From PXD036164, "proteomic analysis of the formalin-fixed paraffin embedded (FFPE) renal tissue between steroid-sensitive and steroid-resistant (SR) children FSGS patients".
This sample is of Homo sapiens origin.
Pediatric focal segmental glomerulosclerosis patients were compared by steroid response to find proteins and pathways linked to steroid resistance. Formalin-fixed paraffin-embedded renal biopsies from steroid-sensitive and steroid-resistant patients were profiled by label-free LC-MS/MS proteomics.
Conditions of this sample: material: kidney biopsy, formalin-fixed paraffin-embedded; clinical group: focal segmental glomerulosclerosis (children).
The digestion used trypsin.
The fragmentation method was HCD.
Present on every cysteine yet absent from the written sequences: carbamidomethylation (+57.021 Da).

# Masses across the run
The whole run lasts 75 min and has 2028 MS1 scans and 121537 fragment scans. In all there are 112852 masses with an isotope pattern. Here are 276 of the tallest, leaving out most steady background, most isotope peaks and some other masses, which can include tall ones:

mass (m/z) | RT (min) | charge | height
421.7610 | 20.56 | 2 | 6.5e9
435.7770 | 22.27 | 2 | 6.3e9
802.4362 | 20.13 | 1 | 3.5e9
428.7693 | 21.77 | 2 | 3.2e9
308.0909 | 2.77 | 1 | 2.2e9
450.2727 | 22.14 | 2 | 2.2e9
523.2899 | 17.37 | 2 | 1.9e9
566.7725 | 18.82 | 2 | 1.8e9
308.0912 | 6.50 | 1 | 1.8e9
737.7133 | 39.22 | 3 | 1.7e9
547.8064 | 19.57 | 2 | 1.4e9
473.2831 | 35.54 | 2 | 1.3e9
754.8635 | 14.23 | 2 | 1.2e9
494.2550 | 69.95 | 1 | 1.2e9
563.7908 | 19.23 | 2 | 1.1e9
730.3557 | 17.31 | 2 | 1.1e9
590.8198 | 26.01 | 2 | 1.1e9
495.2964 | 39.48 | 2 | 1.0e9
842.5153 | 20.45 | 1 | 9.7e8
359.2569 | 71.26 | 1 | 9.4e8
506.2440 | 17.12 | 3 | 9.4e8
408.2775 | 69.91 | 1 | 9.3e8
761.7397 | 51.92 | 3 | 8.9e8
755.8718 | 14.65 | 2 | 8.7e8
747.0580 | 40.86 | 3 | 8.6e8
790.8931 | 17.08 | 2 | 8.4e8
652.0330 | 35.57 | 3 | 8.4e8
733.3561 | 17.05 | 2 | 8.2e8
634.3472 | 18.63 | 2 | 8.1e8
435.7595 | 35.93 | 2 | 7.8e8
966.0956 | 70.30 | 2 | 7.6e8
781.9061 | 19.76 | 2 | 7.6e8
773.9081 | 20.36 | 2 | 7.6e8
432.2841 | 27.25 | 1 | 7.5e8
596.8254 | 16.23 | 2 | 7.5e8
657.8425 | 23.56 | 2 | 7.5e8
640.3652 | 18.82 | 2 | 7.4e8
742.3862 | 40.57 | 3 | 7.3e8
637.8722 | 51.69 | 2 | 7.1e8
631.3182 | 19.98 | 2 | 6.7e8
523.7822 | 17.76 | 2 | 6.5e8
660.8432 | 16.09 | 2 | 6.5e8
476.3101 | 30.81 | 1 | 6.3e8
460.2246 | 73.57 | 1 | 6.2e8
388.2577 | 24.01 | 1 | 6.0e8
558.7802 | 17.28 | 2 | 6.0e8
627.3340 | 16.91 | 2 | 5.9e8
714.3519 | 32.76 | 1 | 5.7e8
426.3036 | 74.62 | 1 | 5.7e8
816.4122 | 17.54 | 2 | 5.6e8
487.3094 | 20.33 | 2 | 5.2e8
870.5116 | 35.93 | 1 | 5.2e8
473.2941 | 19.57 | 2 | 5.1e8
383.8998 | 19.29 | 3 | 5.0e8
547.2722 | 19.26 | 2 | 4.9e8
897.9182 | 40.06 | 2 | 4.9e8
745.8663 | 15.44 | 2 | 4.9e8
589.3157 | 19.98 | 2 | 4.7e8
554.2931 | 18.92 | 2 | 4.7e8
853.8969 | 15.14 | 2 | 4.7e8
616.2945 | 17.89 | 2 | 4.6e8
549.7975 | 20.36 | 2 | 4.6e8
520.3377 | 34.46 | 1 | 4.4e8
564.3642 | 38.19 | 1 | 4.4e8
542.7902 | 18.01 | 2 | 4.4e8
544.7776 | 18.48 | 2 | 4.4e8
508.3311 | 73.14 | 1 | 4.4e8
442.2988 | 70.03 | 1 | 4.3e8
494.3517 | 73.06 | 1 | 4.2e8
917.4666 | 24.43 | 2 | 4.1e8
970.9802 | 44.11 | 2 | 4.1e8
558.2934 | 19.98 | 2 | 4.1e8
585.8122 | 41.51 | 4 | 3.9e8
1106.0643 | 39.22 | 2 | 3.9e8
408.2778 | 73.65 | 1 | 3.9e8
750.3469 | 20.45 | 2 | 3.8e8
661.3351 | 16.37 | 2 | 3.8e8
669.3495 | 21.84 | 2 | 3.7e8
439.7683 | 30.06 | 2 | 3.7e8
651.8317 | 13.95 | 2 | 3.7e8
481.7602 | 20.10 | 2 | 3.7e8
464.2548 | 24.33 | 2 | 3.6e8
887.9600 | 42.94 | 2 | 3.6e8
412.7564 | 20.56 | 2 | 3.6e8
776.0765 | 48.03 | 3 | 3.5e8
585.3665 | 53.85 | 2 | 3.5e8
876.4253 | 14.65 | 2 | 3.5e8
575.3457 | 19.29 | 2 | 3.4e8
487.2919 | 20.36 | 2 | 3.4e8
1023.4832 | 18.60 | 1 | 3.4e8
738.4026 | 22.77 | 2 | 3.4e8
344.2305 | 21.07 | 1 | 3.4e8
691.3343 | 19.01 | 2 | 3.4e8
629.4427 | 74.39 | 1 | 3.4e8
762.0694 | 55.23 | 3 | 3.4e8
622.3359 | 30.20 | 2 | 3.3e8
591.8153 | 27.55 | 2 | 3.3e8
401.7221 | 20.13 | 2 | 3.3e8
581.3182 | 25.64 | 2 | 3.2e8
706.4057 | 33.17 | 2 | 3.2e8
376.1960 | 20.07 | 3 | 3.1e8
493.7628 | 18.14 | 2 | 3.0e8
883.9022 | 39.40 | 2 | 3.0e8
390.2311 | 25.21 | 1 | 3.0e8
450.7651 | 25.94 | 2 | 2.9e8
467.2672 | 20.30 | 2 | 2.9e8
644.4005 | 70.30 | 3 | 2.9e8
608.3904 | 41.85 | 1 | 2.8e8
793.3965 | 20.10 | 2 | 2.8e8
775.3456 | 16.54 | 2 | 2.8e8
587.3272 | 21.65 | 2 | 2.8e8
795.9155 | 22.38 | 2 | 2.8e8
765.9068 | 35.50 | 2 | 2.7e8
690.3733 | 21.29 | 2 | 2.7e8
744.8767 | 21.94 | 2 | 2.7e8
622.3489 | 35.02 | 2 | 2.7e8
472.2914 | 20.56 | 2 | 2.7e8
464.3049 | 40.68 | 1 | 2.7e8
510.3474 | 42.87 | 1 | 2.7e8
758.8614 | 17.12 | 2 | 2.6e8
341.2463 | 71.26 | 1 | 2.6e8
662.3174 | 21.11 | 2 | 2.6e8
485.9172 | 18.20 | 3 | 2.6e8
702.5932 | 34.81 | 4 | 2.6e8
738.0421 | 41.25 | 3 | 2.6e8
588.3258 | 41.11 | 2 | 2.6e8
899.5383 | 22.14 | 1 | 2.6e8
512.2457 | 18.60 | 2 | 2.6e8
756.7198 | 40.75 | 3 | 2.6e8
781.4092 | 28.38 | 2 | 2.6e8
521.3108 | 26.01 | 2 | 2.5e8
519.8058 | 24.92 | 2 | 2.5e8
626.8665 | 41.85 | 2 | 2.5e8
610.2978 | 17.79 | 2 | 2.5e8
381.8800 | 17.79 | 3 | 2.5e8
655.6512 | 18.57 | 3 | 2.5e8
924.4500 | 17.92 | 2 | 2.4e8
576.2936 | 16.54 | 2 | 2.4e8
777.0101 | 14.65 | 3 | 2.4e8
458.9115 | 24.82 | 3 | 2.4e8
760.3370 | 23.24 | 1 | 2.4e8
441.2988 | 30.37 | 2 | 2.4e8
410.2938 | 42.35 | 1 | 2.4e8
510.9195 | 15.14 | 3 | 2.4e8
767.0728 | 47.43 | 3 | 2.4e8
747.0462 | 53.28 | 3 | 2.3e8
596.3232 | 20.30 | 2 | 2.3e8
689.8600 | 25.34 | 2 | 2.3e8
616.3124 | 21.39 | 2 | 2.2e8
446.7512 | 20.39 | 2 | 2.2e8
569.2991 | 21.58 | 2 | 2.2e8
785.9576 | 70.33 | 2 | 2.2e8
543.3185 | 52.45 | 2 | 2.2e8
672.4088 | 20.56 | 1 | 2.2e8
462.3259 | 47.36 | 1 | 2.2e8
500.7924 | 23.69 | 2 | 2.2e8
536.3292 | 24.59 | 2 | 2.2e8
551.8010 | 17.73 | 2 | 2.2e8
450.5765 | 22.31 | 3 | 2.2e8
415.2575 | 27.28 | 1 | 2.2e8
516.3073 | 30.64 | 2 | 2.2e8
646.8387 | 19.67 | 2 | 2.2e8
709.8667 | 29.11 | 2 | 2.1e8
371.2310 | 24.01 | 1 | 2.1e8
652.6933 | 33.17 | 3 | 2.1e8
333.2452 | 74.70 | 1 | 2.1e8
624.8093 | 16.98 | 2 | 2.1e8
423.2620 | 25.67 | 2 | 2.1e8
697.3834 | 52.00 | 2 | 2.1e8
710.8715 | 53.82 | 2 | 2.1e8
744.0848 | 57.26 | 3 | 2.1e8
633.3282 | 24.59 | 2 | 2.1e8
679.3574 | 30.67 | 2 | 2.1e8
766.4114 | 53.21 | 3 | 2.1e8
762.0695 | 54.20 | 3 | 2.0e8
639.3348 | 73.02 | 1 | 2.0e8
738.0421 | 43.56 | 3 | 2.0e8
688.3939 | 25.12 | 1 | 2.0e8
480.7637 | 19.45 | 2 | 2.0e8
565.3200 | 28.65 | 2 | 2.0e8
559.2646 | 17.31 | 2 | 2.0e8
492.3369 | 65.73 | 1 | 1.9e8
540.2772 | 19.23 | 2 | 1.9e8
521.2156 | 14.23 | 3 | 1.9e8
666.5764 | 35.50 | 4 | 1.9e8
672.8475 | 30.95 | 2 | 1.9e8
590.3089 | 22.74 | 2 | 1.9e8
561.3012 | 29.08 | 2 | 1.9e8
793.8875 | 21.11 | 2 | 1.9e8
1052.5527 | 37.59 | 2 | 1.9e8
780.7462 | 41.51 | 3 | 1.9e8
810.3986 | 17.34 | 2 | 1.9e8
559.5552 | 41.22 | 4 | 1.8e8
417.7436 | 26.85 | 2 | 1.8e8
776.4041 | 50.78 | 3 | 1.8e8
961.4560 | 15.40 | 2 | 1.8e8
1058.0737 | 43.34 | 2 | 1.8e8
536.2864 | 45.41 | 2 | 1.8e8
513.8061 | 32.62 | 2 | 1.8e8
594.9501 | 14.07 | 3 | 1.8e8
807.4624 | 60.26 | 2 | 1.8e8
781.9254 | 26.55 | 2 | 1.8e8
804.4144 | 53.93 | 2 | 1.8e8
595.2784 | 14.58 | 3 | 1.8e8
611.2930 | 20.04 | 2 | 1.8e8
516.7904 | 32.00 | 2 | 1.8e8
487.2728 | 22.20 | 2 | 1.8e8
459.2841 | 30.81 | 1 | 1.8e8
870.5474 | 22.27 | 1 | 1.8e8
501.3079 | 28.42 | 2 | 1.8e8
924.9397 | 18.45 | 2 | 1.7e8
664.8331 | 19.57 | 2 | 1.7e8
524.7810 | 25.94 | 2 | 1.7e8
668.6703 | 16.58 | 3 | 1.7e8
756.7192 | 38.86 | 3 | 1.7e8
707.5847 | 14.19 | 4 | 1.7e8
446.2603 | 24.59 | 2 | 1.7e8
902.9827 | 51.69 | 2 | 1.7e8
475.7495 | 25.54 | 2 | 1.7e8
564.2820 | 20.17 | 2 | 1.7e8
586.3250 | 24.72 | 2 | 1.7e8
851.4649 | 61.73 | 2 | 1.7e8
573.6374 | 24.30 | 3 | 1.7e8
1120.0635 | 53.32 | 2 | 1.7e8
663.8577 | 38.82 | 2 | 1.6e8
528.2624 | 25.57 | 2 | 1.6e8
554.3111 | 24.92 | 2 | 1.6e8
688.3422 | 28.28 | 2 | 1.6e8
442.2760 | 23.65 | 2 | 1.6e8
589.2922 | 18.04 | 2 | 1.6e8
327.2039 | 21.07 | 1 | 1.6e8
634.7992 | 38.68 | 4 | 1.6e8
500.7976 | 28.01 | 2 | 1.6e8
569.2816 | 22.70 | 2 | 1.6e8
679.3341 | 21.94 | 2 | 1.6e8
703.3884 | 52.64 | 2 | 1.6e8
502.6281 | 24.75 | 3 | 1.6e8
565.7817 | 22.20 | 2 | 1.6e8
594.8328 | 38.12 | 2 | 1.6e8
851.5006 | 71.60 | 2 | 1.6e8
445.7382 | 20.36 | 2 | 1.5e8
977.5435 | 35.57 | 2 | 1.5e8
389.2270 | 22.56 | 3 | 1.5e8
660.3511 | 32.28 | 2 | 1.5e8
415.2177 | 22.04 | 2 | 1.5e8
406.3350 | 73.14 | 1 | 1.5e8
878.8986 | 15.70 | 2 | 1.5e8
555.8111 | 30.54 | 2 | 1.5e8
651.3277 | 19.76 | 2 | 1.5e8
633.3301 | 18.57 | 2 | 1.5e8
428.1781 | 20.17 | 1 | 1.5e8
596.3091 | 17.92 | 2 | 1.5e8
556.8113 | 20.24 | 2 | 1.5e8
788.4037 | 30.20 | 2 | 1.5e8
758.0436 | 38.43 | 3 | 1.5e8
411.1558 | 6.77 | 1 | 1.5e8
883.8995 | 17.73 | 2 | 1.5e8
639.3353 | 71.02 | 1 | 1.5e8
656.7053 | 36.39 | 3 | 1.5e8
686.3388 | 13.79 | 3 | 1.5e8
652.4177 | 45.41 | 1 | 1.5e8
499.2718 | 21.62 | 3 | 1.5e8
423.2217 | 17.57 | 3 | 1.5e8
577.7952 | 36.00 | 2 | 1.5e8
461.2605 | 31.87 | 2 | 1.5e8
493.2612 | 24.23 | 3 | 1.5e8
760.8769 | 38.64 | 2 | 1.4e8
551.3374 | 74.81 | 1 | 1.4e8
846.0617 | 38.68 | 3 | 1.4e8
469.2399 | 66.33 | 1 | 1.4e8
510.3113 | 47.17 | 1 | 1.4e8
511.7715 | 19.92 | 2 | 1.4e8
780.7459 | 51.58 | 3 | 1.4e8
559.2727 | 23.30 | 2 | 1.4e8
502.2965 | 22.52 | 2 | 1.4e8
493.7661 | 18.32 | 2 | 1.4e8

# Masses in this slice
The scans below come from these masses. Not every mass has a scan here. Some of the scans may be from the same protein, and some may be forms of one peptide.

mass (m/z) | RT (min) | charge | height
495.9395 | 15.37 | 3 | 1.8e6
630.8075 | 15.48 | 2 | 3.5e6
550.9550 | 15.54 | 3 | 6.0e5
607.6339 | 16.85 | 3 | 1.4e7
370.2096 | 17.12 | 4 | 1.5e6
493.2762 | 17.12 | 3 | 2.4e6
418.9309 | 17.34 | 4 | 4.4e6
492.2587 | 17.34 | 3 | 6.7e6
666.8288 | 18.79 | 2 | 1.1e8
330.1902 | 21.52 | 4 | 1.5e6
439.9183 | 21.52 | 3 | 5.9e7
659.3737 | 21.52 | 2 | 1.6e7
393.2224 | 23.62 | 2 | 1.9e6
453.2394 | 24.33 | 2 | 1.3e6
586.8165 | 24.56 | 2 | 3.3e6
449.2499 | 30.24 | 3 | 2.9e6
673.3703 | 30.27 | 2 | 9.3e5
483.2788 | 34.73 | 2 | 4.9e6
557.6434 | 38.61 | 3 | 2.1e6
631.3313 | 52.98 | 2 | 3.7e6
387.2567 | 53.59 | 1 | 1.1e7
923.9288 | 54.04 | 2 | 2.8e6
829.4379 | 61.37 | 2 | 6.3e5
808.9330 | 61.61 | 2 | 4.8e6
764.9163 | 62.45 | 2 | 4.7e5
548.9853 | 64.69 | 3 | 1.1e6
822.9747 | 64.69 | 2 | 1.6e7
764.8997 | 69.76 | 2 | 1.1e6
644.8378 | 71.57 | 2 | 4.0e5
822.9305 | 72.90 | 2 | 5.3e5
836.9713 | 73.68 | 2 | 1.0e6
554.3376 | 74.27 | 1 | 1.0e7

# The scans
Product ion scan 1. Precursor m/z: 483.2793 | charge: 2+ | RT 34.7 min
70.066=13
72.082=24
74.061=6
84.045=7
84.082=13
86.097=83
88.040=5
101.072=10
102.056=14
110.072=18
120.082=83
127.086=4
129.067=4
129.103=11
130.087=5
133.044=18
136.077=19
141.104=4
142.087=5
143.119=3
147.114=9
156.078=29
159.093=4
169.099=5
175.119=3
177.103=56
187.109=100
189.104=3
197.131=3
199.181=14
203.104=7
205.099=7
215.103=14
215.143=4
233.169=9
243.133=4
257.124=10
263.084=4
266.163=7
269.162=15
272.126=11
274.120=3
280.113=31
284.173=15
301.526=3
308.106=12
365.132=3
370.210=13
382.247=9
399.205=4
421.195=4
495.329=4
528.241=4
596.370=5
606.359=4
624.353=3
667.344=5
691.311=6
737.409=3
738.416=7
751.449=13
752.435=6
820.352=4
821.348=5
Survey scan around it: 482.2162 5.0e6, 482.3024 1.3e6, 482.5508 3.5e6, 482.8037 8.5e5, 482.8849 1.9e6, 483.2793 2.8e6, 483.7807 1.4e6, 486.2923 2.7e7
Candidate: DVGAQILLH (fairly confident)
Protein: Cytosolic non-specific dipeptidase (CNDP2, Q96KP4)
Interpreted peaks: 72.08 -> immonium V | 84.05 -> immonium Q-NH3 | 86.10 -> immonium L/I | 88.04 -> a1 | 101.07 -> immonium Q | 110.07 -> immonium H | 156.08 -> y1 | 187.11 -> a2 | 215.10 -> b2 | 257.12 -> int(GAQ) | 269.16 -> y2 | 272.13 -> b3 | 370.21 -> int(GAQI) | 382.25 -> y3 | 495.33 -> y4 | 606.36 -> y5-NH3 | 751.45 -> y7

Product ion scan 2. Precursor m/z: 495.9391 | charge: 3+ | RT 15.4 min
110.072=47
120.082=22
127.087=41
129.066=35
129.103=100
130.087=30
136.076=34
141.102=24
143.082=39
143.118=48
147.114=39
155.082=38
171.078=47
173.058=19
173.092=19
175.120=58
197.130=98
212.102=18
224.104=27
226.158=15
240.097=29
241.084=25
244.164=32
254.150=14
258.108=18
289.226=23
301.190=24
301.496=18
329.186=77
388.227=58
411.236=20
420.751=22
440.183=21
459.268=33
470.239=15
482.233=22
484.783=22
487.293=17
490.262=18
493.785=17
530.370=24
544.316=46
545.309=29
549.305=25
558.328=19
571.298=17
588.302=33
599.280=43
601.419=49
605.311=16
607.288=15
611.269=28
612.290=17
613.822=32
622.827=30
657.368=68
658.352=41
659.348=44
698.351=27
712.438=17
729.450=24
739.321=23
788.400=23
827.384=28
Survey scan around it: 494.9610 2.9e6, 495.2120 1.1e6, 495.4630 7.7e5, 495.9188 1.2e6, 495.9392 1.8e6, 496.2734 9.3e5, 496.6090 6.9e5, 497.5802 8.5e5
Candidate: QLEEEQQALQK[+14.0157]K (fairly confident)
Protein: Tropomyosin beta chain (TPM2, P07951)
Interpreted peaks: 129.10 -> y1-H2O | 130.09 -> y1-NH3 | 147.11 -> y1 | 289.23 -> y2 | 420.75 -> y7-NH3(2+) | 482.23 -> b4-H2O | 484.78 -> y8-H2O(2+) | 490.26 -> p-NH3(3+) | 493.79 -> y8(2+) | 530.37 -> y4 | 549.31 -> y9-H2O(2+) | 611.27 -> b5-H2O | 613.82 -> y10-H2O(2+) | 622.83 -> y10(2+) | 712.44 -> y6-NH3 | 729.45 -> y6 | 739.32 -> b6-H2O

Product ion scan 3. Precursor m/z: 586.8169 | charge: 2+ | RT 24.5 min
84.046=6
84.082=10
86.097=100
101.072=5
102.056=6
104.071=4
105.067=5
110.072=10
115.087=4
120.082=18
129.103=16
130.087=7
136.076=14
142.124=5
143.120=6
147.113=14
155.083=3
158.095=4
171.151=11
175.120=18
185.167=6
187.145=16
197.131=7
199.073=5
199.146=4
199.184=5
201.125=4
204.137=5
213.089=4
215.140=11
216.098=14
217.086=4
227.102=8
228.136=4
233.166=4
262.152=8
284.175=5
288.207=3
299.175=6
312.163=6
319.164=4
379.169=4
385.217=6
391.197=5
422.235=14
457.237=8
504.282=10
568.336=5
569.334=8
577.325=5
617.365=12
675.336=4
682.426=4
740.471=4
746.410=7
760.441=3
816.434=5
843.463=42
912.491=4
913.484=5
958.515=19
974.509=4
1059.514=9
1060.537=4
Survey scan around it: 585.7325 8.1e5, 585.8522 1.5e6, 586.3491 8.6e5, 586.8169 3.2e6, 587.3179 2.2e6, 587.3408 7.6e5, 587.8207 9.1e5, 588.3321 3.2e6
Candidate: ITDPEILESR (confident)
Protein: 5-oxoprolinase (OPLAH, O14841)
Interpreted peaks: 84.05 -> immonium E-H2O | 86.10 -> immonium L/I | 102.06 -> immonium E | 158.10 -> y1-NH3 | 175.12 -> y1 | 187.15 -> a2 | 197.13 -> b2-H2O | 213.09 -> int(DP) | 215.14 -> b2 | 262.15 -> y2 | 391.20 -> y3 | 422.24 -> y7(2+) | 504.28 -> y4 | 617.37 -> y5 | 746.41 -> y6 | 843.46 -> y7

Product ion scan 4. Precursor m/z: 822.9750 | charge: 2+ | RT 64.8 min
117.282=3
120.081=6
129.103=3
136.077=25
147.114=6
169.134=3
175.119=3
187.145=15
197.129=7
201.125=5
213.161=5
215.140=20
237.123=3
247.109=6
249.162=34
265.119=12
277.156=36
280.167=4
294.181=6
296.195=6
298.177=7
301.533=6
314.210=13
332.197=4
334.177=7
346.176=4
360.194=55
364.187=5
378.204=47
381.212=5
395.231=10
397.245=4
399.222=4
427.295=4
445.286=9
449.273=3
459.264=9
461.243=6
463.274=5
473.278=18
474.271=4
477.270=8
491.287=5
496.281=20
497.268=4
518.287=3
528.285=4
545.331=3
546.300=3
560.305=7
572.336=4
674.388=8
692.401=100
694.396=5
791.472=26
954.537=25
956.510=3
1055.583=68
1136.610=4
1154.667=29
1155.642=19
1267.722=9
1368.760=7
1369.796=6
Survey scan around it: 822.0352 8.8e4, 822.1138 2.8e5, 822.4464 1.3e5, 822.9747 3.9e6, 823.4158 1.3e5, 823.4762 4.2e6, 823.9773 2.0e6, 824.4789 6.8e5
Candidate: LYTLVTYVPVTTFK (confident)
Protein: Large ribosomal subunit protein eL31 (RPL31, P62899)
Interpreted peaks: 120.08 -> immonium F | 129.10 -> y1-H2O | 136.08 -> immonium Y | 147.11 -> y1 | 169.13 -> int(VP-CO) | 187.15 -> int(TL-CO) | 197.13 -> int(VP) | 201.13 -> int(VT) | 213.16 -> int(LV) | 215.14 -> int(TL) | 237.12 -> int(YT-CO) | 247.11 -> int(YT-H2O) | 249.16 -> a2 | 265.12 -> int(YT) | 277.16 -> b2 | 280.17 -> int(PVT-H2O) | 294.18 -> y2 | 298.18 -> int(PVT) | 314.21 -> int(TLV) | 346.18 -> int(VTY-H2O) | 360.19 -> b3-H2O | 364.19 -> int(VTY) | 378.20 -> b3 | 395.23 -> y3 | 397.25 -> int(VPVT) | 459.26 -> int(YVPV) | 461.24 -> int(TYVP) | 473.28 -> b4-H2O | 477.27 -> int(YTLV) | 491.29 -> b4 | 496.28 -> y4 | 674.39 -> y6-H2O | 692.40 -> y6 | 791.47 -> y7 | 954.54 -> y8 | 1055.58 -> y9 | 1154.67 -> y10 | 1267.72 -> y11

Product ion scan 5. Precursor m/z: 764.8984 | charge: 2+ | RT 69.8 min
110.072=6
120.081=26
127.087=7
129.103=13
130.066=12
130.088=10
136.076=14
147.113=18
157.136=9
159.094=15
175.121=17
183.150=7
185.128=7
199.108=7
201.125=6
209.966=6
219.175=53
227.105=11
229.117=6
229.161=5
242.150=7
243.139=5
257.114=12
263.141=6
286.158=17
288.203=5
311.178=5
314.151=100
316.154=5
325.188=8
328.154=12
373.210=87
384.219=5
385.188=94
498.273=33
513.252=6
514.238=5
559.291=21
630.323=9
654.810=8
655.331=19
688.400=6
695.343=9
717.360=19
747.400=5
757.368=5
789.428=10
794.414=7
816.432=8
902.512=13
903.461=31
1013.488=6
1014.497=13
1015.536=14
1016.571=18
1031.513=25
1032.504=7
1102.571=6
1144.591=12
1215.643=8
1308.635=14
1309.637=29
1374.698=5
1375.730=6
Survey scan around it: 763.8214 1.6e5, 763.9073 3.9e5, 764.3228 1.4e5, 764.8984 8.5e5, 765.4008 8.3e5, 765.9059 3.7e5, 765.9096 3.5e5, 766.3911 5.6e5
Candidate: [+27.9949]-WVAIQSVSAWPEK (fairly confident)
Protein: Cytosolic non-specific dipeptidase (CNDP2, Q96KP4)
Interpreted peaks: 129.10 -> y1-H2O | 130.09 -> y1-NH3 | 147.11 -> y1 | 157.14 -> int(AI-CO) | 159.09 -> immonium W | 185.13 -> int(AI) | 199.11 -> int(PE-CO) | 227.11 -> int(PE) | 242.15 -> int(IQ) | 286.16 -> a2 | 314.15 -> b2 | 373.21 -> y3 | 385.19 -> b3 | 498.27 -> b4 | 559.29 -> y4 | 630.32 -> y5 | 717.36 -> y6 | 816.43 -> y7 | 903.46 -> y8 | 1014.50 -> y9-NH3 | 1031.51 -> y9 | 1215.64 -> y11

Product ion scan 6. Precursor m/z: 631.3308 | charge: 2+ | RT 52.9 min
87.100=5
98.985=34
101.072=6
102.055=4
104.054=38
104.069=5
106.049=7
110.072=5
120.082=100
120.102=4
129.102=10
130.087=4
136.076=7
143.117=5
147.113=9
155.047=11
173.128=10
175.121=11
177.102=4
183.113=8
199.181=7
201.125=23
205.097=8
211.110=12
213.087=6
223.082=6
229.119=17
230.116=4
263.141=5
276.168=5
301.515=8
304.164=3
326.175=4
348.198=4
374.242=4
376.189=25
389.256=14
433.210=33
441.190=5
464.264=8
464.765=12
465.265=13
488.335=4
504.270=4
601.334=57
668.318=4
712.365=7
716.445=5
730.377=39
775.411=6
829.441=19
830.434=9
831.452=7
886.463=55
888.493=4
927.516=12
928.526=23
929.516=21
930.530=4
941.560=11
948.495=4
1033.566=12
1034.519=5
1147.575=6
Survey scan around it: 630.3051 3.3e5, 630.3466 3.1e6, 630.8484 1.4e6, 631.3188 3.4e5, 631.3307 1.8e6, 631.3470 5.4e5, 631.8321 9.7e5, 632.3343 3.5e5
Candidate: [+27.9949]-TVFGVEPDLTR (fairly confident)
Protein: Cytosolic non-specific dipeptidase (CNDP2, Q96KP4)
Interpreted peaks: 102.06 -> a1 | 120.08 -> immonium F | 175.12 -> y1 | 177.10 -> int(FG-CO) | 201.13 -> a2 | 205.10 -> int(FG) | 211.11 -> b2-H2O | 213.09 -> int(PD) | 229.12 -> b2 | 276.17 -> y2 | 326.18 -> int(VEP) | 348.20 -> a3 | 376.19 -> b3 | 389.26 -> y3 | 433.21 -> b4 | 504.27 -> y4 | 601.33 -> y5 | 712.37 -> y6-H2O | 730.38 -> y6 | 829.44 -> y7 | 886.46 -> y8

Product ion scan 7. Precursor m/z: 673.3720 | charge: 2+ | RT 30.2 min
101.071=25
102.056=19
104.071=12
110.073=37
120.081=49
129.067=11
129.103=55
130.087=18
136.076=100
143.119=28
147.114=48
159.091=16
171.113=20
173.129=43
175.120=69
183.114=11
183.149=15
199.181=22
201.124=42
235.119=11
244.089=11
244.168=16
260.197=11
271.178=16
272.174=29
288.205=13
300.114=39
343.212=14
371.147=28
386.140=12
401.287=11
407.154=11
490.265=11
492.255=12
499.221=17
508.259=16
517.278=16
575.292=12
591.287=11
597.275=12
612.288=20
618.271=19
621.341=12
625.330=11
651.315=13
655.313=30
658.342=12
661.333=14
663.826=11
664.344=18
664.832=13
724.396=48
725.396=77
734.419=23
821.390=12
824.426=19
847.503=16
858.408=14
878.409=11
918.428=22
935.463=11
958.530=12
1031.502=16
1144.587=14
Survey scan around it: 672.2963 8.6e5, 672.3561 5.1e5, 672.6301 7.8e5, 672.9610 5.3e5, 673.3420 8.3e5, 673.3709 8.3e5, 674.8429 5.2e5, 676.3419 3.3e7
Candidate: [+27.9949]-DVGAQILLHSHK (fairly confident)
Protein: Cytosolic non-specific dipeptidase (CNDP2, Q96KP4)
Interpreted peaks: 101.07 -> immonium Q | 110.07 -> immonium H | 129.10 -> y1-H2O | 130.09 -> y1-NH3 | 147.11 -> y1 | 300.11 -> b3 | 371.15 -> b4 | 499.22 -> b5 | 508.26 -> y4 | 612.29 -> b6 | 621.34 -> y5 | 664.34 -> p-H2O(2+) | 725.40 -> b7 | 734.42 -> y6 | 847.50 -> y7 | 958.53 -> y8-NH3

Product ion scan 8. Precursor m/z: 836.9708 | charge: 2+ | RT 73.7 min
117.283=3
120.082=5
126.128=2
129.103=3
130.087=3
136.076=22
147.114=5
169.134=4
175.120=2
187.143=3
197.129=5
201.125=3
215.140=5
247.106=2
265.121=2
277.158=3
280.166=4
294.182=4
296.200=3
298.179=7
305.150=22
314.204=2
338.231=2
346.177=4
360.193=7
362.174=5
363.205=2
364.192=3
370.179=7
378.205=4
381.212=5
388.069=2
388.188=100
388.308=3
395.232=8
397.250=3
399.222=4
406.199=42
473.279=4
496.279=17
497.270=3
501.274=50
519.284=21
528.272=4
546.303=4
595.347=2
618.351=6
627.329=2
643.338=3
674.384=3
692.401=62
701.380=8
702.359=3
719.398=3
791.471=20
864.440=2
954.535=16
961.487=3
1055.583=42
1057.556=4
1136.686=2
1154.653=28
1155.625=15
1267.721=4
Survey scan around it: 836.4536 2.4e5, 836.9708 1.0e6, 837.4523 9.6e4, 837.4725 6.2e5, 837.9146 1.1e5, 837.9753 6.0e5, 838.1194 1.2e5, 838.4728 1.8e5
Compared with scan 4, this peptide measures about 27.99 Da heavier. Shared peaks include scan 4's y2, y3, y4, y6, y7, y8, y9 and y10. Moved by the same mass: that scan's b2 to 305.15, b3 to 406.20, b4 to 519.28.
Candidate: [+27.9949]-LYTLVTYVPVTTFK (fairly confident)
Protein: Large ribosomal subunit protein eL31 (RPL31, P62899)
Interpreted peaks: 120.08 -> immonium F | 129.10 -> y1-H2O | 130.09 -> y1-NH3 | 136.08 -> immonium Y | 147.11 -> y1 | 169.13 -> int(VP-CO) | 197.13 -> int(VP) | 201.13 -> int(VT) | 215.14 -> int(TL) | 265.12 -> int(YT) | 277.16 -> a2 | 280.17 -> int(PVT-H2O) | 294.18 -> y2 | 296.20 -> int(VPV) | 298.18 -> int(PVT) | 305.15 -> b2 | 360.19 -> int(YVP) | 378.21 -> a3 | 388.19 -> b3-H2O | 395.23 -> y3 | 406.20 -> b3 | 496.28 -> y4 | 501.27 -> b4-H2O | 519.28 -> b4 | 595.35 -> y5 | 618.35 -> b5 | 674.38 -> y6-H2O | 692.40 -> y6 | 719.40 -> b6 | 791.47 -> y7 | 954.54 -> y8 | 1055.58 -> y9 | 1154.65 -> y10

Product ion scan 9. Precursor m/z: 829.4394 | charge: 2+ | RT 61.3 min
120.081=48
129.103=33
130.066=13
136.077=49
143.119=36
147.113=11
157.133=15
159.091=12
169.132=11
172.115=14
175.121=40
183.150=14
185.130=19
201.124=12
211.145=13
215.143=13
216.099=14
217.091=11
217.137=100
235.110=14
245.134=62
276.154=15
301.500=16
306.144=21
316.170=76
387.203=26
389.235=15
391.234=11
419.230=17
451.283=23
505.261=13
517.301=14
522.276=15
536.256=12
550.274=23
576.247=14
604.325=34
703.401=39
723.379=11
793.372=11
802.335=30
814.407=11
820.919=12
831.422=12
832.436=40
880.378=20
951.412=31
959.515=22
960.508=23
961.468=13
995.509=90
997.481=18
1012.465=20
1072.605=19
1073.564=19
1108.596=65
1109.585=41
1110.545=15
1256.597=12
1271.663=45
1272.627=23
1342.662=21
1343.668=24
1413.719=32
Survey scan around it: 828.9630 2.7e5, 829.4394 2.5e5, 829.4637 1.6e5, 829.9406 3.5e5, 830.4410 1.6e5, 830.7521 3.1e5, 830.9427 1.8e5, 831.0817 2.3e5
Candidate: MLAAYLYEVSQLK[+14.0157]D (leaning); or MLAAYLYEVSQLKD[+14.0157] (doubtful)
Too few site-determining ions to place the modification firmly.
Protein: Cytosolic non-specific dipeptidase (CNDP2, Q96KP4)
Interpreted peaks for the leading candidate: 136.08 -> immonium Y | 157.13 -> int(LA-CO) | 185.13 -> int(LA) | 216.10 -> int(SQ) | 217.14 -> a2 | 235.11 -> int(AY) | 245.13 -> b2 | 276.15 -> y2 | 306.14 -> int(AAY) | 316.17 -> b3 | 387.20 -> b4 | 389.24 -> y3 | 419.23 -> int(LAAY) | 517.30 -> y4 | 522.28 -> a5 | 550.27 -> b5 | 604.33 -> y5 | 703.40 -> y6 | 820.92 -> p-NH3(2+) | 832.44 -> y7 | 995.51 -> y8 | 1108.60 -> y9 | 1271.66 -> y10 | 1342.66 -> y11 | 1343.67 -> y11+i | 1413.72 -> y12

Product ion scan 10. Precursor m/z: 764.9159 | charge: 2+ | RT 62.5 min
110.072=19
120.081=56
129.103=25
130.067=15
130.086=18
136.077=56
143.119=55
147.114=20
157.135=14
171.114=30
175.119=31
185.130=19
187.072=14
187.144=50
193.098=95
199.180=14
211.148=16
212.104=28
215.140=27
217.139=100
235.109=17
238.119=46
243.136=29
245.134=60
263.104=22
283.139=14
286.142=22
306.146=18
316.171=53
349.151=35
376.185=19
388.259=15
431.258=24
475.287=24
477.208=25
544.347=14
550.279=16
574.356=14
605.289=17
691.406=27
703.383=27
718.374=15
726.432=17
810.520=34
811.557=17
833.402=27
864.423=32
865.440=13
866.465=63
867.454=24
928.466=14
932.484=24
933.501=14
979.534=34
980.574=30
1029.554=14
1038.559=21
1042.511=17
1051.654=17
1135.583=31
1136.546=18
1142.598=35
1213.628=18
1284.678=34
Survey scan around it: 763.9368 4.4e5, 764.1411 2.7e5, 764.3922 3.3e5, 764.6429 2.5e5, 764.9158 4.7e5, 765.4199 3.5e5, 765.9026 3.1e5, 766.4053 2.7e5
Candidate: MLAAYLYEVSQLK (confident)
Protein: Cytosolic non-specific dipeptidase (CNDP2, Q96KP4)
Interpreted peaks: 129.10 -> y1-H2O | 130.09 -> y1-NH3 | 136.08 -> immonium Y | 147.11 -> y1 | 217.14 -> a2 | 245.13 -> b2 | 306.15 -> int(AAY) | 316.17 -> b3 | 388.26 -> y3 | 475.29 -> y4 | 550.28 -> b5 | 574.36 -> y5 | 866.47 -> y7 | 979.53 -> y8 | 1142.60 -> y9 | 1213.63 -> y10 | 1284.68 -> y11

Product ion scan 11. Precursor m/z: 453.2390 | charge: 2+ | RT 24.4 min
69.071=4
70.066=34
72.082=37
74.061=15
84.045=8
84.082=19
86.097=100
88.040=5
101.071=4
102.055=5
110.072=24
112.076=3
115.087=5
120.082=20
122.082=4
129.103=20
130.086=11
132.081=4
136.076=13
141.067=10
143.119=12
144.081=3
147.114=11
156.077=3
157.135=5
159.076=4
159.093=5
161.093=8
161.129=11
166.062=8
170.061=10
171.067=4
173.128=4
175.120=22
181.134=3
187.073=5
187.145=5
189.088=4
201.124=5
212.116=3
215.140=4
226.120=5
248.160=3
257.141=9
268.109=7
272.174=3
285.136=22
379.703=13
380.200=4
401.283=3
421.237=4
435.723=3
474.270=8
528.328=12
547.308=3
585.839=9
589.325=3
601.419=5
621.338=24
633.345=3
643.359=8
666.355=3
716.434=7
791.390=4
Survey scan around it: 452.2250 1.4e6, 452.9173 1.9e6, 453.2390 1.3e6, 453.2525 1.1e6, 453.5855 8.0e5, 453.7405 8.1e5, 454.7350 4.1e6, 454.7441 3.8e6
Candidate: FHFAIDR (leaning)
Protein: 5-oxoprolinase (OPLAH, O14841), if the peptide is right
Interpreted peaks: 86.10 -> immonium L/I | 88.04 -> immonium D | 110.07 -> immonium H | 120.08 -> immonium F | 175.12 -> y1 | 257.14 -> a2 | 285.14 -> b2 | 379.70 -> y6(2+) | 474.27 -> y4 | 621.34 -> y5

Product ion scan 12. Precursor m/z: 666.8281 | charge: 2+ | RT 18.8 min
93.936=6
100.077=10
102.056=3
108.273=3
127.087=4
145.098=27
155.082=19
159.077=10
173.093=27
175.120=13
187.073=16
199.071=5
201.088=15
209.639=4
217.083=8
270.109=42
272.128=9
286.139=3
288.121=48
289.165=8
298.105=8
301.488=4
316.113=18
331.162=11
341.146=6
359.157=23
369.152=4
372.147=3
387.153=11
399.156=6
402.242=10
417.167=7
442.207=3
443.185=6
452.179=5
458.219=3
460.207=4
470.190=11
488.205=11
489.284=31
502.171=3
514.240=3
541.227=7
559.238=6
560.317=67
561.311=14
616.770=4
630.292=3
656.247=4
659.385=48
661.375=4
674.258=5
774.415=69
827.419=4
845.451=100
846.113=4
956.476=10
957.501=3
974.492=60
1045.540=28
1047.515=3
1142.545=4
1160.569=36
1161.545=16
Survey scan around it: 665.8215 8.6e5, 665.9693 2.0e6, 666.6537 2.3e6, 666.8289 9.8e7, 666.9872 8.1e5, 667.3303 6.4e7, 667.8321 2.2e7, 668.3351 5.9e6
Candidate: ATDAEADVASLNR (confident)
Protein: Tropomyosin beta chain (TPM2, P07951) (or a close relative)
Interpreted peaks: 102.06 -> immonium E | 145.10 -> a2 | 155.08 -> b2-H2O | 159.08 -> int(AS) | 173.09 -> b2 | 175.12 -> y1 | 187.07 -> int(DA) | 199.07 -> int(TD-H2O) | 201.09 -> int(AE) | 217.08 -> int(TD) | 270.11 -> b3-H2O | 286.14 -> int(ADV) | 288.12 -> b3 | 289.17 -> y2 | 298.11 -> int(DAE-H2O) | 316.11 -> int(DAE) | 331.16 -> a4 | 341.15 -> b4-H2O | 359.16 -> b4 | 387.15 -> int(DAEA) | 402.24 -> y3 | 460.21 -> a5 | 470.19 -> b5-H2O | 488.21 -> b5 | 489.28 -> y4 | 541.23 -> b6-H2O | 559.24 -> b6 | 560.32 -> y5 | 656.25 -> b7-H2O | 659.39 -> y6 | 674.26 -> b7 | 774.42 -> y7 | 845.45 -> y8 | 956.48 -> y9-H2O | 974.49 -> y9 | 1045.54 -> y10 | 1142.55 -> y11-H2O | 1160.57 -> y11

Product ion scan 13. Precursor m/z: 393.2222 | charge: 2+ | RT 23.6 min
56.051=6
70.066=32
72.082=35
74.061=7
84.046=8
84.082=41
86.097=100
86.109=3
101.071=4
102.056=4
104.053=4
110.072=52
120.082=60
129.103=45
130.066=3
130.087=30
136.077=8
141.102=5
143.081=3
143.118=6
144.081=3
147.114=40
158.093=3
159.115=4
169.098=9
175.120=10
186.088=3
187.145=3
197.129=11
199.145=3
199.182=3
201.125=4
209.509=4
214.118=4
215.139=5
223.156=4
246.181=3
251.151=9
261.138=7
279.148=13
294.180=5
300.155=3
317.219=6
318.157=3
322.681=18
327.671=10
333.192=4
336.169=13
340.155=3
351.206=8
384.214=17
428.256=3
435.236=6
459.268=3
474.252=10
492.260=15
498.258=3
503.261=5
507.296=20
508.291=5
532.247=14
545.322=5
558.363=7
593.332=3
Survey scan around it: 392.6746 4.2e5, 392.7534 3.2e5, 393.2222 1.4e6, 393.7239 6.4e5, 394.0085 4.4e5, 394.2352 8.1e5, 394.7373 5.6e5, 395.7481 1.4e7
Candidate: [+27.9949]-IHGVGFK (fairly confident)
Protein: Large ribosomal subunit protein eL31 (RPL31, P62899)
Interpreted peaks: 72.08 -> immonium V | 84.08 -> immonium K-NH3 | 86.10 -> immonium L/I | 110.07 -> immonium H | 120.08 -> immonium F | 129.10 -> y1-H2O | 130.09 -> y1-NH3 | 147.11 -> y1 | 214.12 -> int(GVG) | 251.15 -> a2 | 261.14 -> b2-H2O | 279.15 -> b2 | 294.18 -> y2 | 318.16 -> b3-H2O | 322.68 -> y6(2+) | 333.19 -> y3-H2O | 336.17 -> b3 | 351.21 -> y3 | 384.21 -> p-H2O(2+) | 435.24 -> b4 | 474.25 -> b5-H2O | 492.26 -> b5 | 507.30 -> y5

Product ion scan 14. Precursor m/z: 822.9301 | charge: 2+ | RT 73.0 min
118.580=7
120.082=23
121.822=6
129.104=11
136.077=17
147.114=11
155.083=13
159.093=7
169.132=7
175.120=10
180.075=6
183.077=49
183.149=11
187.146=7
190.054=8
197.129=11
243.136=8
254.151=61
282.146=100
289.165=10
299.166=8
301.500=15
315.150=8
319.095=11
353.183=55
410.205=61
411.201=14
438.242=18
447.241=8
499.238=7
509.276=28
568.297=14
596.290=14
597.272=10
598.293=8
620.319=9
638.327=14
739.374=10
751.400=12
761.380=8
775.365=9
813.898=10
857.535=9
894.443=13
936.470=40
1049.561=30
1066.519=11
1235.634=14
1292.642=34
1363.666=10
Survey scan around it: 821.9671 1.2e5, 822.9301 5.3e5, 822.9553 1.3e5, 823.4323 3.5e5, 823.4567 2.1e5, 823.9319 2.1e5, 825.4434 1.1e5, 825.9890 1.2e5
Candidate: [+27.9949]-GPVAGWINALEAYQK (fairly confident)
Protein: Cytosolic non-specific dipeptidase (CNDP2, Q96KP4)
Interpreted peaks: 129.10 -> y1-H2O | 136.08 -> immonium Y | 147.11 -> y1 | 155.08 -> a2 | 159.09 -> immonium W | 169.13 -> int(PV-CO) | 183.08 -> b2 | 197.13 -> int(PV) | 243.14 -> int(LE) | 254.15 -> a3 | 282.15 -> b3 | 353.18 -> b4 | 410.21 -> b5 | 438.24 -> y3 | 509.28 -> y4 | 596.29 -> b6 | 638.33 -> y5 | 751.40 -> y6 | 894.44 -> b9 | 936.47 -> y8 | 1049.56 -> y9 | 1235.63 -> y10 | 1292.64 -> y11

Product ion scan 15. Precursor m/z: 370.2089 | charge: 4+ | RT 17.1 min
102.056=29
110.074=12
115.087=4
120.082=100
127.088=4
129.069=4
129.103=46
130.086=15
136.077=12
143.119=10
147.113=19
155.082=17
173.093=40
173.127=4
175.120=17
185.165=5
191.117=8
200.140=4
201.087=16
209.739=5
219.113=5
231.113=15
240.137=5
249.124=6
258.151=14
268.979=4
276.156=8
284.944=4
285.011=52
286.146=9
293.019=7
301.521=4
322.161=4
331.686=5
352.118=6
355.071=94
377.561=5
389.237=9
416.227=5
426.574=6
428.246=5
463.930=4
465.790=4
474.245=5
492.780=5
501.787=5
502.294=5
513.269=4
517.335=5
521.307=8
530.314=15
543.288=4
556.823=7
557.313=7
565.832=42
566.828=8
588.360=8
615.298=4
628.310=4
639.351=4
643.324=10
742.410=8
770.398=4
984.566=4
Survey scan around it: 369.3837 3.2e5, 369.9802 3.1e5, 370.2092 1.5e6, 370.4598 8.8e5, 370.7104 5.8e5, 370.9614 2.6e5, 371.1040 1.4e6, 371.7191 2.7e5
Candidate: AEFAERSVAKLEK (confident)
Protein: Tropomyosin beta chain (TPM2, P07951) (or a close relative)
Interpreted peaks: 102.06 -> immonium E | 120.08 -> immonium F | 129.10 -> y1-H2O | 130.09 -> y1-NH3 | 147.11 -> y1 | 173.09 -> a2 | 201.09 -> b2 | 276.16 -> y2 | 377.56 -> y10(3+) | 389.24 -> y3 | 426.57 -> y11(3+) | 465.79 -> y8(2+) | 517.34 -> y4 | 521.31 -> y9-H2O(2+) | 530.31 -> y9(2+) | 556.82 -> y10-H2O(2+) | 557.31 -> y10-NH3(2+) | 565.83 -> y10(2+) | 588.36 -> y5

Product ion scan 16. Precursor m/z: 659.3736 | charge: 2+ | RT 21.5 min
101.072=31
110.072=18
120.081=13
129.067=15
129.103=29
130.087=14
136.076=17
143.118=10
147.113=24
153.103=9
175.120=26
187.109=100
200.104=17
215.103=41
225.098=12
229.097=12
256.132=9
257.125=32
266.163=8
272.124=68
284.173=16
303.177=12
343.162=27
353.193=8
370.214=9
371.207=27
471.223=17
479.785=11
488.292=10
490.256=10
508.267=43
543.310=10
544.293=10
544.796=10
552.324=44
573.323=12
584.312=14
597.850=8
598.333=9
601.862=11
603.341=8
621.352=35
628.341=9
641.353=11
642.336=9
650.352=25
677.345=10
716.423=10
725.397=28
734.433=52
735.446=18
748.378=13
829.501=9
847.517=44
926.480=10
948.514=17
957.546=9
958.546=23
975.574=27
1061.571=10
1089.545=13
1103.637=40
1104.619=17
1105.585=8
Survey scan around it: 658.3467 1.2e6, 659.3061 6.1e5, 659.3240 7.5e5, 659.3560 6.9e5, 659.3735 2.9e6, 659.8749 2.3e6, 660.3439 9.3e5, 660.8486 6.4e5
Against scan 7, this peptide measures about 28.00 Da lighter. Recurring here: scan 7's y1, y4, y5, y6 and y7. Shifted by that mass: that scan's b3 to 272.12, b5 to 471.22.
Candidate: DVGAQILLHSHK (confident)
Protein: Cytosolic non-specific dipeptidase (CNDP2, Q96KP4)
Interpreted peaks: 101.07 -> immonium Q | 110.07 -> immonium H | 129.07 -> int(GA) | 129.10 -> y1-H2O | 130.09 -> y1-NH3 | 147.11 -> y1 | 187.11 -> a2 | 200.10 -> int(AQ) | 215.10 -> b2 | 225.10 -> int(HS) | 257.13 -> int(GAQ) | 266.16 -> y2-H2O | 272.12 -> b3 | 284.17 -> y2 | 343.16 -> b4 | 353.19 -> y3-H2O | 371.21 -> y3 | 471.22 -> b5 | 479.79 -> y8-NH3(2+) | 488.29 -> y8(2+) | 490.26 -> y4-H2O | 508.27 -> y4 | 543.31 -> y10-H2O(2+) | 552.32 -> y10(2+) | 584.31 -> b6 | 601.86 -> y11(2+) | 603.34 -> y5-H2O | 621.35 -> y5 | 716.42 -> y6-H2O | 734.43 -> y6 | 829.50 -> y7-H2O | 847.52 -> y7 | 958.55 -> y8-NH3 | 975.57 -> y8 | 1103.64 -> y10

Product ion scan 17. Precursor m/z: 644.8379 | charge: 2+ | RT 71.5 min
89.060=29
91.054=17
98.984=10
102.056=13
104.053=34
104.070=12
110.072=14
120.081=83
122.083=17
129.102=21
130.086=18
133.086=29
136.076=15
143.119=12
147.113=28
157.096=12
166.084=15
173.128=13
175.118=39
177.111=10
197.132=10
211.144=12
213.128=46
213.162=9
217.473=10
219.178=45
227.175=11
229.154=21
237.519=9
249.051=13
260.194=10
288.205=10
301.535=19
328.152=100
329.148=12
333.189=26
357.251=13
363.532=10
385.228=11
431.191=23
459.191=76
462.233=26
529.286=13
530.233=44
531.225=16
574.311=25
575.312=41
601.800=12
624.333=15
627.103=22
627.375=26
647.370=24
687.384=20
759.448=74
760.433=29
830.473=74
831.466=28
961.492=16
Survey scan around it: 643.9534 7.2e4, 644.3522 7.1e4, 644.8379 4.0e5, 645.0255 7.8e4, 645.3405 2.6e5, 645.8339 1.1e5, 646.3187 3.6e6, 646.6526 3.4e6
Candidate: [+27.9949]-LADMALALESAR (fairly confident)
Protein: Short-chain specific acyl-CoA dehydrogenase, mitochondrial (ACADS, P16219)
Interpreted peaks: 102.06 -> immonium E | 104.05 -> immonium M | 175.12 -> y1 | 328.15 -> b3 | 333.19 -> y3 | 459.19 -> b4 | 462.23 -> y4 | 530.23 -> b5 | 575.31 -> y5 | 759.45 -> y7 | 830.47 -> y8

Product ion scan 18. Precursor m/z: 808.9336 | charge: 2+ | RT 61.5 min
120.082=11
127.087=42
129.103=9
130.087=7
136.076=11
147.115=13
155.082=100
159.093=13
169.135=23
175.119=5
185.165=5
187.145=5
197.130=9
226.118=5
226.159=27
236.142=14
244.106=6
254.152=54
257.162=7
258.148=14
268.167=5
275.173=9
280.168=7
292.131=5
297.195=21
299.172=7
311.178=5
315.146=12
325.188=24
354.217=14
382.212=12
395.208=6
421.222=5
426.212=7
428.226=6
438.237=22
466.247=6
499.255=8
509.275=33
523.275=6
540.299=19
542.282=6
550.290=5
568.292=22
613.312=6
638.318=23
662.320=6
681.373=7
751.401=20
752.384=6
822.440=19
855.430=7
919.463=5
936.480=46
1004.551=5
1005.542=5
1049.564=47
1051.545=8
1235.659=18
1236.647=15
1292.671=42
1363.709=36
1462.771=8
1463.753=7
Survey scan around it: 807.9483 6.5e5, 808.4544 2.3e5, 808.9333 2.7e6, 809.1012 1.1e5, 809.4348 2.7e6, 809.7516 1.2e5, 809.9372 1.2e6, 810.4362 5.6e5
Against scan 14, the neutral mass is about 27.99 Da lighter. Shared peaks include scan 14's y3, y4, y5, y6, y8, y9, y10 and y11. Moved by the same mass: scan 14's b2 to 155.08, b3 to 254.15, b4 to 325.19, b5 to 382.21, b6 to 568.29.
Candidate: GPVAGWINALEAYQK (confident)
Protein: Cytosolic non-specific dipeptidase (CNDP2, Q96KP4)
Interpreted peaks: 127.09 -> a2 | 129.10 -> y1-H2O | 130.09 -> y1-NH3 | 136.08 -> immonium Y | 147.12 -> y1 | 155.08 -> b2 | 159.09 -> immonium W | 169.14 -> int(PV-CO) | 197.13 -> int(PV) | 226.16 -> a3 | 236.14 -> b3-H2O | 254.15 -> b3 | 257.16 -> y2-H2O | 258.15 -> y2-NH3 | 268.17 -> int(PVA) | 275.17 -> y2 | 292.13 -> int(YQ) | 297.20 -> a4 | 299.17 -> int(INA) | 315.15 -> int(AGW) | 325.19 -> b4 | 354.22 -> a5 | 382.21 -> b5 | 438.24 -> y3 | 509.28 -> y4 | 540.30 -> a6 | 568.29 -> b6 | 638.32 -> y5 | 681.37 -> b7 | 751.40 -> y6 | 822.44 -> y7 | 919.46 -> y8-NH3 | 936.48 -> y8 | 1049.56 -> y9 | 1235.66 -> y10 | 1292.67 -> y11 | 1363.71 -> y12 | 1462.77 -> y13

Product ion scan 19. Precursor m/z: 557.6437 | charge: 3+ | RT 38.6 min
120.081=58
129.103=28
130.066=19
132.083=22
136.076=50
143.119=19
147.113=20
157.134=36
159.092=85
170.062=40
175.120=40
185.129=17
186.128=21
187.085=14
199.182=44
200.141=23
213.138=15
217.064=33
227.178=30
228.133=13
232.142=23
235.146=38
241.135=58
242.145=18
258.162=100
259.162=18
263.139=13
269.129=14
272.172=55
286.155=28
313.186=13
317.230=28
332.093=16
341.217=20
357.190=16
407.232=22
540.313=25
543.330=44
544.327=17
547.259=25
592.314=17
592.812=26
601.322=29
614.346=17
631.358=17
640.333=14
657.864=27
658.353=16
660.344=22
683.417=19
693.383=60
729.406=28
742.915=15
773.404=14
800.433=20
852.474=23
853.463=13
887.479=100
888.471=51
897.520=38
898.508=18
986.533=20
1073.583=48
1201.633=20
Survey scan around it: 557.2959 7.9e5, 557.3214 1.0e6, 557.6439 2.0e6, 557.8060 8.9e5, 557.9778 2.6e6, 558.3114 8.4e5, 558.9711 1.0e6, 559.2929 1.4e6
Candidate: WVAIQSVSAWPEK[+14.0157]R (fairly confident)
Protein: Cytosolic non-specific dipeptidase (CNDP2, Q96KP4)
Interpreted peaks: 157.13 -> int(AI-CO) | 159.09 -> immonium W | 175.12 -> y1 | 185.13 -> int(AI) | 258.16 -> a2 | 286.16 -> b2 | 313.19 -> int(AIQ) | 317.23 -> y2 | 357.19 -> b3 | 543.33 -> y4 | 592.31 -> y10-H2O(2+) | 592.81 -> y10-NH3(2+) | 601.32 -> y10(2+) | 657.86 -> y11(2+) | 693.38 -> y12(2+) | 729.41 -> y5 | 742.92 -> y13(2+) | 800.43 -> y6 | 853.46 -> b8-H2O | 887.48 -> y7 | 986.53 -> y8 | 1073.58 -> y9 | 1201.63 -> y10

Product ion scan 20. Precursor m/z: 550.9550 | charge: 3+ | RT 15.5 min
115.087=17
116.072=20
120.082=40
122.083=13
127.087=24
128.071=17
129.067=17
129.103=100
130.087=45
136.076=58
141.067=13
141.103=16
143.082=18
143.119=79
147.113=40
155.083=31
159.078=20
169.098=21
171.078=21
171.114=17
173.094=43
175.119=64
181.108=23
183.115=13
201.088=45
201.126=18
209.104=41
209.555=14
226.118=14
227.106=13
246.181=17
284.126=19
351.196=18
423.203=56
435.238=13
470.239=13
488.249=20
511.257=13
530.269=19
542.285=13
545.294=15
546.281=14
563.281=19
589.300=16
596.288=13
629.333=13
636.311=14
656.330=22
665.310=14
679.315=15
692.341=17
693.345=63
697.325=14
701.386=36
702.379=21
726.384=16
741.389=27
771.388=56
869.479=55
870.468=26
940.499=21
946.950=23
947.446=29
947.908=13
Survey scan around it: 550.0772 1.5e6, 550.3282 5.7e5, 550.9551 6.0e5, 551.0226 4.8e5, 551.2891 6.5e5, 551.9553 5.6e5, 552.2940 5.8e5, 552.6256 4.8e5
Candidate: AEAGPEGVAPAPEGEK[+14.0157]K (doubtful); or AEAGPEGVAPAPE[+14.0157]GEKK (doubtful); or AEAGPEGVAPAPEGE[+14.0157]KK (doubtful)
Too few site-determining ions to place the modification firmly.
Protein: Hypoxia up-regulated protein 1 (HYOU1, Q9Y4L1), if the peptide is right
Interpreted peaks for the leading candidate: 129.10 -> y1-H2O | 130.09 -> y1-NH3 | 147.11 -> y1 | 173.09 -> a2 | 201.09 -> b2 | 201.13 -> y3-NH3(2+) | 351.20 -> y6(2+) | 435.24 -> y8(2+) | 701.39 -> y6 | 869.48 -> y8 | 940.50 -> y9

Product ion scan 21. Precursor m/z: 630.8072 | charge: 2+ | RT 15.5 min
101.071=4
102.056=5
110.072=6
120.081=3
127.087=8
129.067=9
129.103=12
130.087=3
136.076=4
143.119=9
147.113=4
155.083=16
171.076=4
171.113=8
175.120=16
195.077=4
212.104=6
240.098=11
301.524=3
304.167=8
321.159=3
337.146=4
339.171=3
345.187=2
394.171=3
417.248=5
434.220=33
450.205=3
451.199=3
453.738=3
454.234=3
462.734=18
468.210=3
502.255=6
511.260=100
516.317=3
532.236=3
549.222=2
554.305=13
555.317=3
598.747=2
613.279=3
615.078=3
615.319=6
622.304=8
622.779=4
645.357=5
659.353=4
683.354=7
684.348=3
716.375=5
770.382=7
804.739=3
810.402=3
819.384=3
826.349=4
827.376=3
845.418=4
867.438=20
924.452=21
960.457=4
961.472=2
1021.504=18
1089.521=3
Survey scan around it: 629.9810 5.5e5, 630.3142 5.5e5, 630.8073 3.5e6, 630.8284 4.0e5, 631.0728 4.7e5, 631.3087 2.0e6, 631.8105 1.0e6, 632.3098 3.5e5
Candidate: [-17.0265]-QQPGPSEHIER (confident)
Protein: Vasodilator-stimulated phosphoprotein (VASP, P50552)
Interpreted peaks: 101.07 -> immonium Q | 102.06 -> immonium E | 110.07 -> immonium H | 127.09 -> int(PG-CO) | 155.08 -> int(PG) | 175.12 -> y1 | 212.10 -> a2 | 240.10 -> b2 | 304.17 -> y2 | 337.15 -> b3 | 394.17 -> b4 | 417.25 -> y3 | 434.22 -> y7(2+) | 451.20 -> int(PSEH) | 462.73 -> y8(2+) | 468.21 -> int(PGPSE) | 502.26 -> y9-H2O(2+) | 511.26 -> y9(2+) | 554.31 -> y4 | 683.35 -> y5 | 770.38 -> y6 | 826.35 -> b8-H2O | 867.44 -> y7 | 924.45 -> y8 | 1021.50 -> y9

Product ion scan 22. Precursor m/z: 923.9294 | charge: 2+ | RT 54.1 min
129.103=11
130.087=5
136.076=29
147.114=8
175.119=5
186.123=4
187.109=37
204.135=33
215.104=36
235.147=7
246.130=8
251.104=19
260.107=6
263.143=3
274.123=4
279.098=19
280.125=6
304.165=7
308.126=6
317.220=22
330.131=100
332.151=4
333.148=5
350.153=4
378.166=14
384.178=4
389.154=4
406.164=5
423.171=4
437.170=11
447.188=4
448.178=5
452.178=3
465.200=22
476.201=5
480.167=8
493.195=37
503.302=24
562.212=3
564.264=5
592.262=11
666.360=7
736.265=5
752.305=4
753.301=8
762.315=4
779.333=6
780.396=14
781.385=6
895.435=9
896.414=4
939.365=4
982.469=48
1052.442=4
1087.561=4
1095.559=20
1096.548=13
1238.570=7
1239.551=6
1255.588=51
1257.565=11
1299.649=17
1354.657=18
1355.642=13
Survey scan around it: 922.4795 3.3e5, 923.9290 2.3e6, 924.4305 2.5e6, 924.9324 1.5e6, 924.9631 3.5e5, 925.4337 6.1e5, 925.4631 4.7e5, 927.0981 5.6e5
Candidate: DVDYVCISDNYWLGK (confident)
Protein: Cytosolic non-specific dipeptidase (CNDP2, Q96KP4)
Interpreted peaks: 129.10 -> y1-H2O | 130.09 -> y1-NH3 | 136.08 -> immonium Y | 147.11 -> y1 | 186.12 -> y2-H2O | 187.11 -> a2 | 204.14 -> y2 | 215.10 -> b2 | 246.13 -> int(CI-CO) | 251.10 -> int(DY-CO) | 260.11 -> int(VC) | 274.12 -> int(CI) | 279.10 -> int(DY) | 317.22 -> y3 | 330.13 -> b3 | 350.15 -> int(YW) | 378.17 -> int(VDY) | 423.17 -> int(YVC) | 465.20 -> a4 | 493.20 -> b4 | 503.30 -> y4 | 592.26 -> b5 | 666.36 -> y5 | 752.31 -> b6 | 780.40 -> y6 | 895.44 -> y7 | 982.47 -> y8 | 1095.56 -> y9 | 1238.57 -> y10-NH3 | 1255.59 -> y10 | 1354.66 -> y11

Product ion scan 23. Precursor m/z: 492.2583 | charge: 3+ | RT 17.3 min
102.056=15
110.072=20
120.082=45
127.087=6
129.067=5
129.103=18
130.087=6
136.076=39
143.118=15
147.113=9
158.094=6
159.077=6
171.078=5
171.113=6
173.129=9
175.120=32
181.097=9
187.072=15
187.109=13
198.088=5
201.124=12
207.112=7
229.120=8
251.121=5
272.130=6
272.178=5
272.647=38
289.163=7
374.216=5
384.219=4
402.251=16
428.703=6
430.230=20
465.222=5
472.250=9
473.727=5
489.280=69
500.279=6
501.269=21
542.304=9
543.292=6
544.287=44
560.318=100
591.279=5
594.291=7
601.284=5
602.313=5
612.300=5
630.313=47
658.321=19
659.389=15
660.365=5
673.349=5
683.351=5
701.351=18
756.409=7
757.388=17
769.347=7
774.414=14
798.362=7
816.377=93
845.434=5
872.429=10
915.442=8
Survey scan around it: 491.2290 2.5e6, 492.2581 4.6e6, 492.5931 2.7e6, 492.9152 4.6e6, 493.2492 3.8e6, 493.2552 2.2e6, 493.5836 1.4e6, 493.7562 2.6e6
Compared with scan 12, the neutral mass is about 142.11 Da heavier. Recurring here: scan 12's y1, y2, y3, y4, y5, y6 and y7. Shifted by that mass: scan 12's b3 to 430.23 (b4 here), b4 to 501.27 (b5 here), b5 to 630.31 (b6 here), b6 to 701.35 (b7 here), b7 to 816.38 (b8 here).
Candidate: K[+14.0157]ATDAEADVASLNR (leaning); or KATD[+14.0157]AEADVASLNR (doubtful)
Too few site-determining ions to place the modification firmly.
Protein: Tropomyosin beta chain (TPM2, P07951) (or a close relative)
Interpreted peaks for the leading candidate: 102.06 -> immonium E | 143.12 -> int(VA-CO) | 158.09 -> y1-NH3 | 159.08 -> int(AS) | 171.11 -> int(VA) | 173.13 -> int(SL-CO) | 175.12 -> y1 | 187.07 -> int(DA) | 201.12 -> int(SL) | 289.16 -> y2 | 402.25 -> y3 | 430.23 -> b4 | 472.25 -> y4-NH3 | 489.28 -> y4 | 501.27 -> b5 | 542.30 -> y5-H2O | 543.29 -> y5-NH3 | 560.32 -> y5 | 602.31 -> a6 | 612.30 -> b6-H2O | 630.31 -> b6 | 659.39 -> y6 | 701.35 -> b7 | 756.41 -> y7-H2O | 757.39 -> y7-NH3 | 774.41 -> y7 | 798.36 -> b8-H2O | 816.38 -> b8 | 915.44 -> b9

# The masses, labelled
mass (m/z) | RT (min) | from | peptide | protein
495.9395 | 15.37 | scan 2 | QLEEEQQALQK[+14.0157]K | TPM2
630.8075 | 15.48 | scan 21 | [-17.0265]-QQPGPSEHIER | VASP
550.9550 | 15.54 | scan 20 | AEAGPEGVAPAPEGEK[+14.0157]K (only a guess) | HYOU1, if the peptide is right
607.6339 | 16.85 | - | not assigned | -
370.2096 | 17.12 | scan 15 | AEFAERSVAKLEK | TPM2 (or a close relative)
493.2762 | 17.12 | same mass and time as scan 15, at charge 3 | AEFAERSVAKLEK | TPM2 (or a close relative)
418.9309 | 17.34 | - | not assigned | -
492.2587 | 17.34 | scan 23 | K[+14.0157]ATDAEADVASLNR (site uncertain) | TPM2 (or a close relative)
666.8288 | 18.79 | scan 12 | ATDAEADVASLNR | TPM2 (or a close relative)
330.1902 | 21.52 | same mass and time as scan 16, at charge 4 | DVGAQILLHSHK | CNDP2
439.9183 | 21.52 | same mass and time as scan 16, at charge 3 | DVGAQILLHSHK | CNDP2
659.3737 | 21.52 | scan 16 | DVGAQILLHSHK | CNDP2
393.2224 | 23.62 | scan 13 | [+27.9949]-IHGVGFK | RPL31
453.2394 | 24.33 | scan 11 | FHFAIDR (uncertain) | OPLAH, if the peptide is right
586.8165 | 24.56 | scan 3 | ITDPEILESR | OPLAH
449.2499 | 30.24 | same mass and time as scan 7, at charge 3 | [+27.9949]-DVGAQILLHSHK | CNDP2
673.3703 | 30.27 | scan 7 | [+27.9949]-DVGAQILLHSHK | CNDP2
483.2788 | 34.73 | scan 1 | DVGAQILLH | CNDP2
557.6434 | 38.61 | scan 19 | WVAIQSVSAWPEK[+14.0157]R | CNDP2
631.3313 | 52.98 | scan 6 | [+27.9949]-TVFGVEPDLTR | CNDP2
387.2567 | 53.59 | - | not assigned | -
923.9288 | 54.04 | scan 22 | DVDYVCISDNYWLGK | CNDP2
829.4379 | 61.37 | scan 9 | MLAAYLYEVSQLK[+14.0157]D (site uncertain) | CNDP2
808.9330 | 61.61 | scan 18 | GPVAGWINALEAYQK | CNDP2
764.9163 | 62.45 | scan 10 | MLAAYLYEVSQLK | CNDP2
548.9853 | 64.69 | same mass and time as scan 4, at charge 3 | LYTLVTYVPVTTFK | RPL31
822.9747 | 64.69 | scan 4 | LYTLVTYVPVTTFK | RPL31
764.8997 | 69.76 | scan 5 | [+27.9949]-WVAIQSVSAWPEK | CNDP2
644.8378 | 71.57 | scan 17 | [+27.9949]-LADMALALESAR | ACADS
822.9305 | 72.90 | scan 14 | [+27.9949]-GPVAGWINALEAYQK | CNDP2
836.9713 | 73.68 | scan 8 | [+27.9949]-LYTLVTYVPVTTFK | RPL31
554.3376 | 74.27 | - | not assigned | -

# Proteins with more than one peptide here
- Scans 1, 5, 6, 7, 9, 10, 14, 16, 18, 19 and 22: 9 peptides of Cytosolic non-specific dipeptidase (CNDP2, Q96KP4). These scans cover residues 25-38, 135-149, 187-201, 290-301, 403-413 and 462-475 of its 475 residues.
- Scans 2, 12, 15 and 23: 4 peptides of Tropomyosin beta chain (TPM2, P07951). These scans cover residues 38-49, 77-90 and 239-251 of its 284 residues. 3 of the peptides could also come from a close relative.
- Scans 4, 8 and 13: 2 peptides of Large ribosomal subunit protein eL31 (RPL31, P62899). These scans cover residues 33-39 and 102-115 of its 125 residues.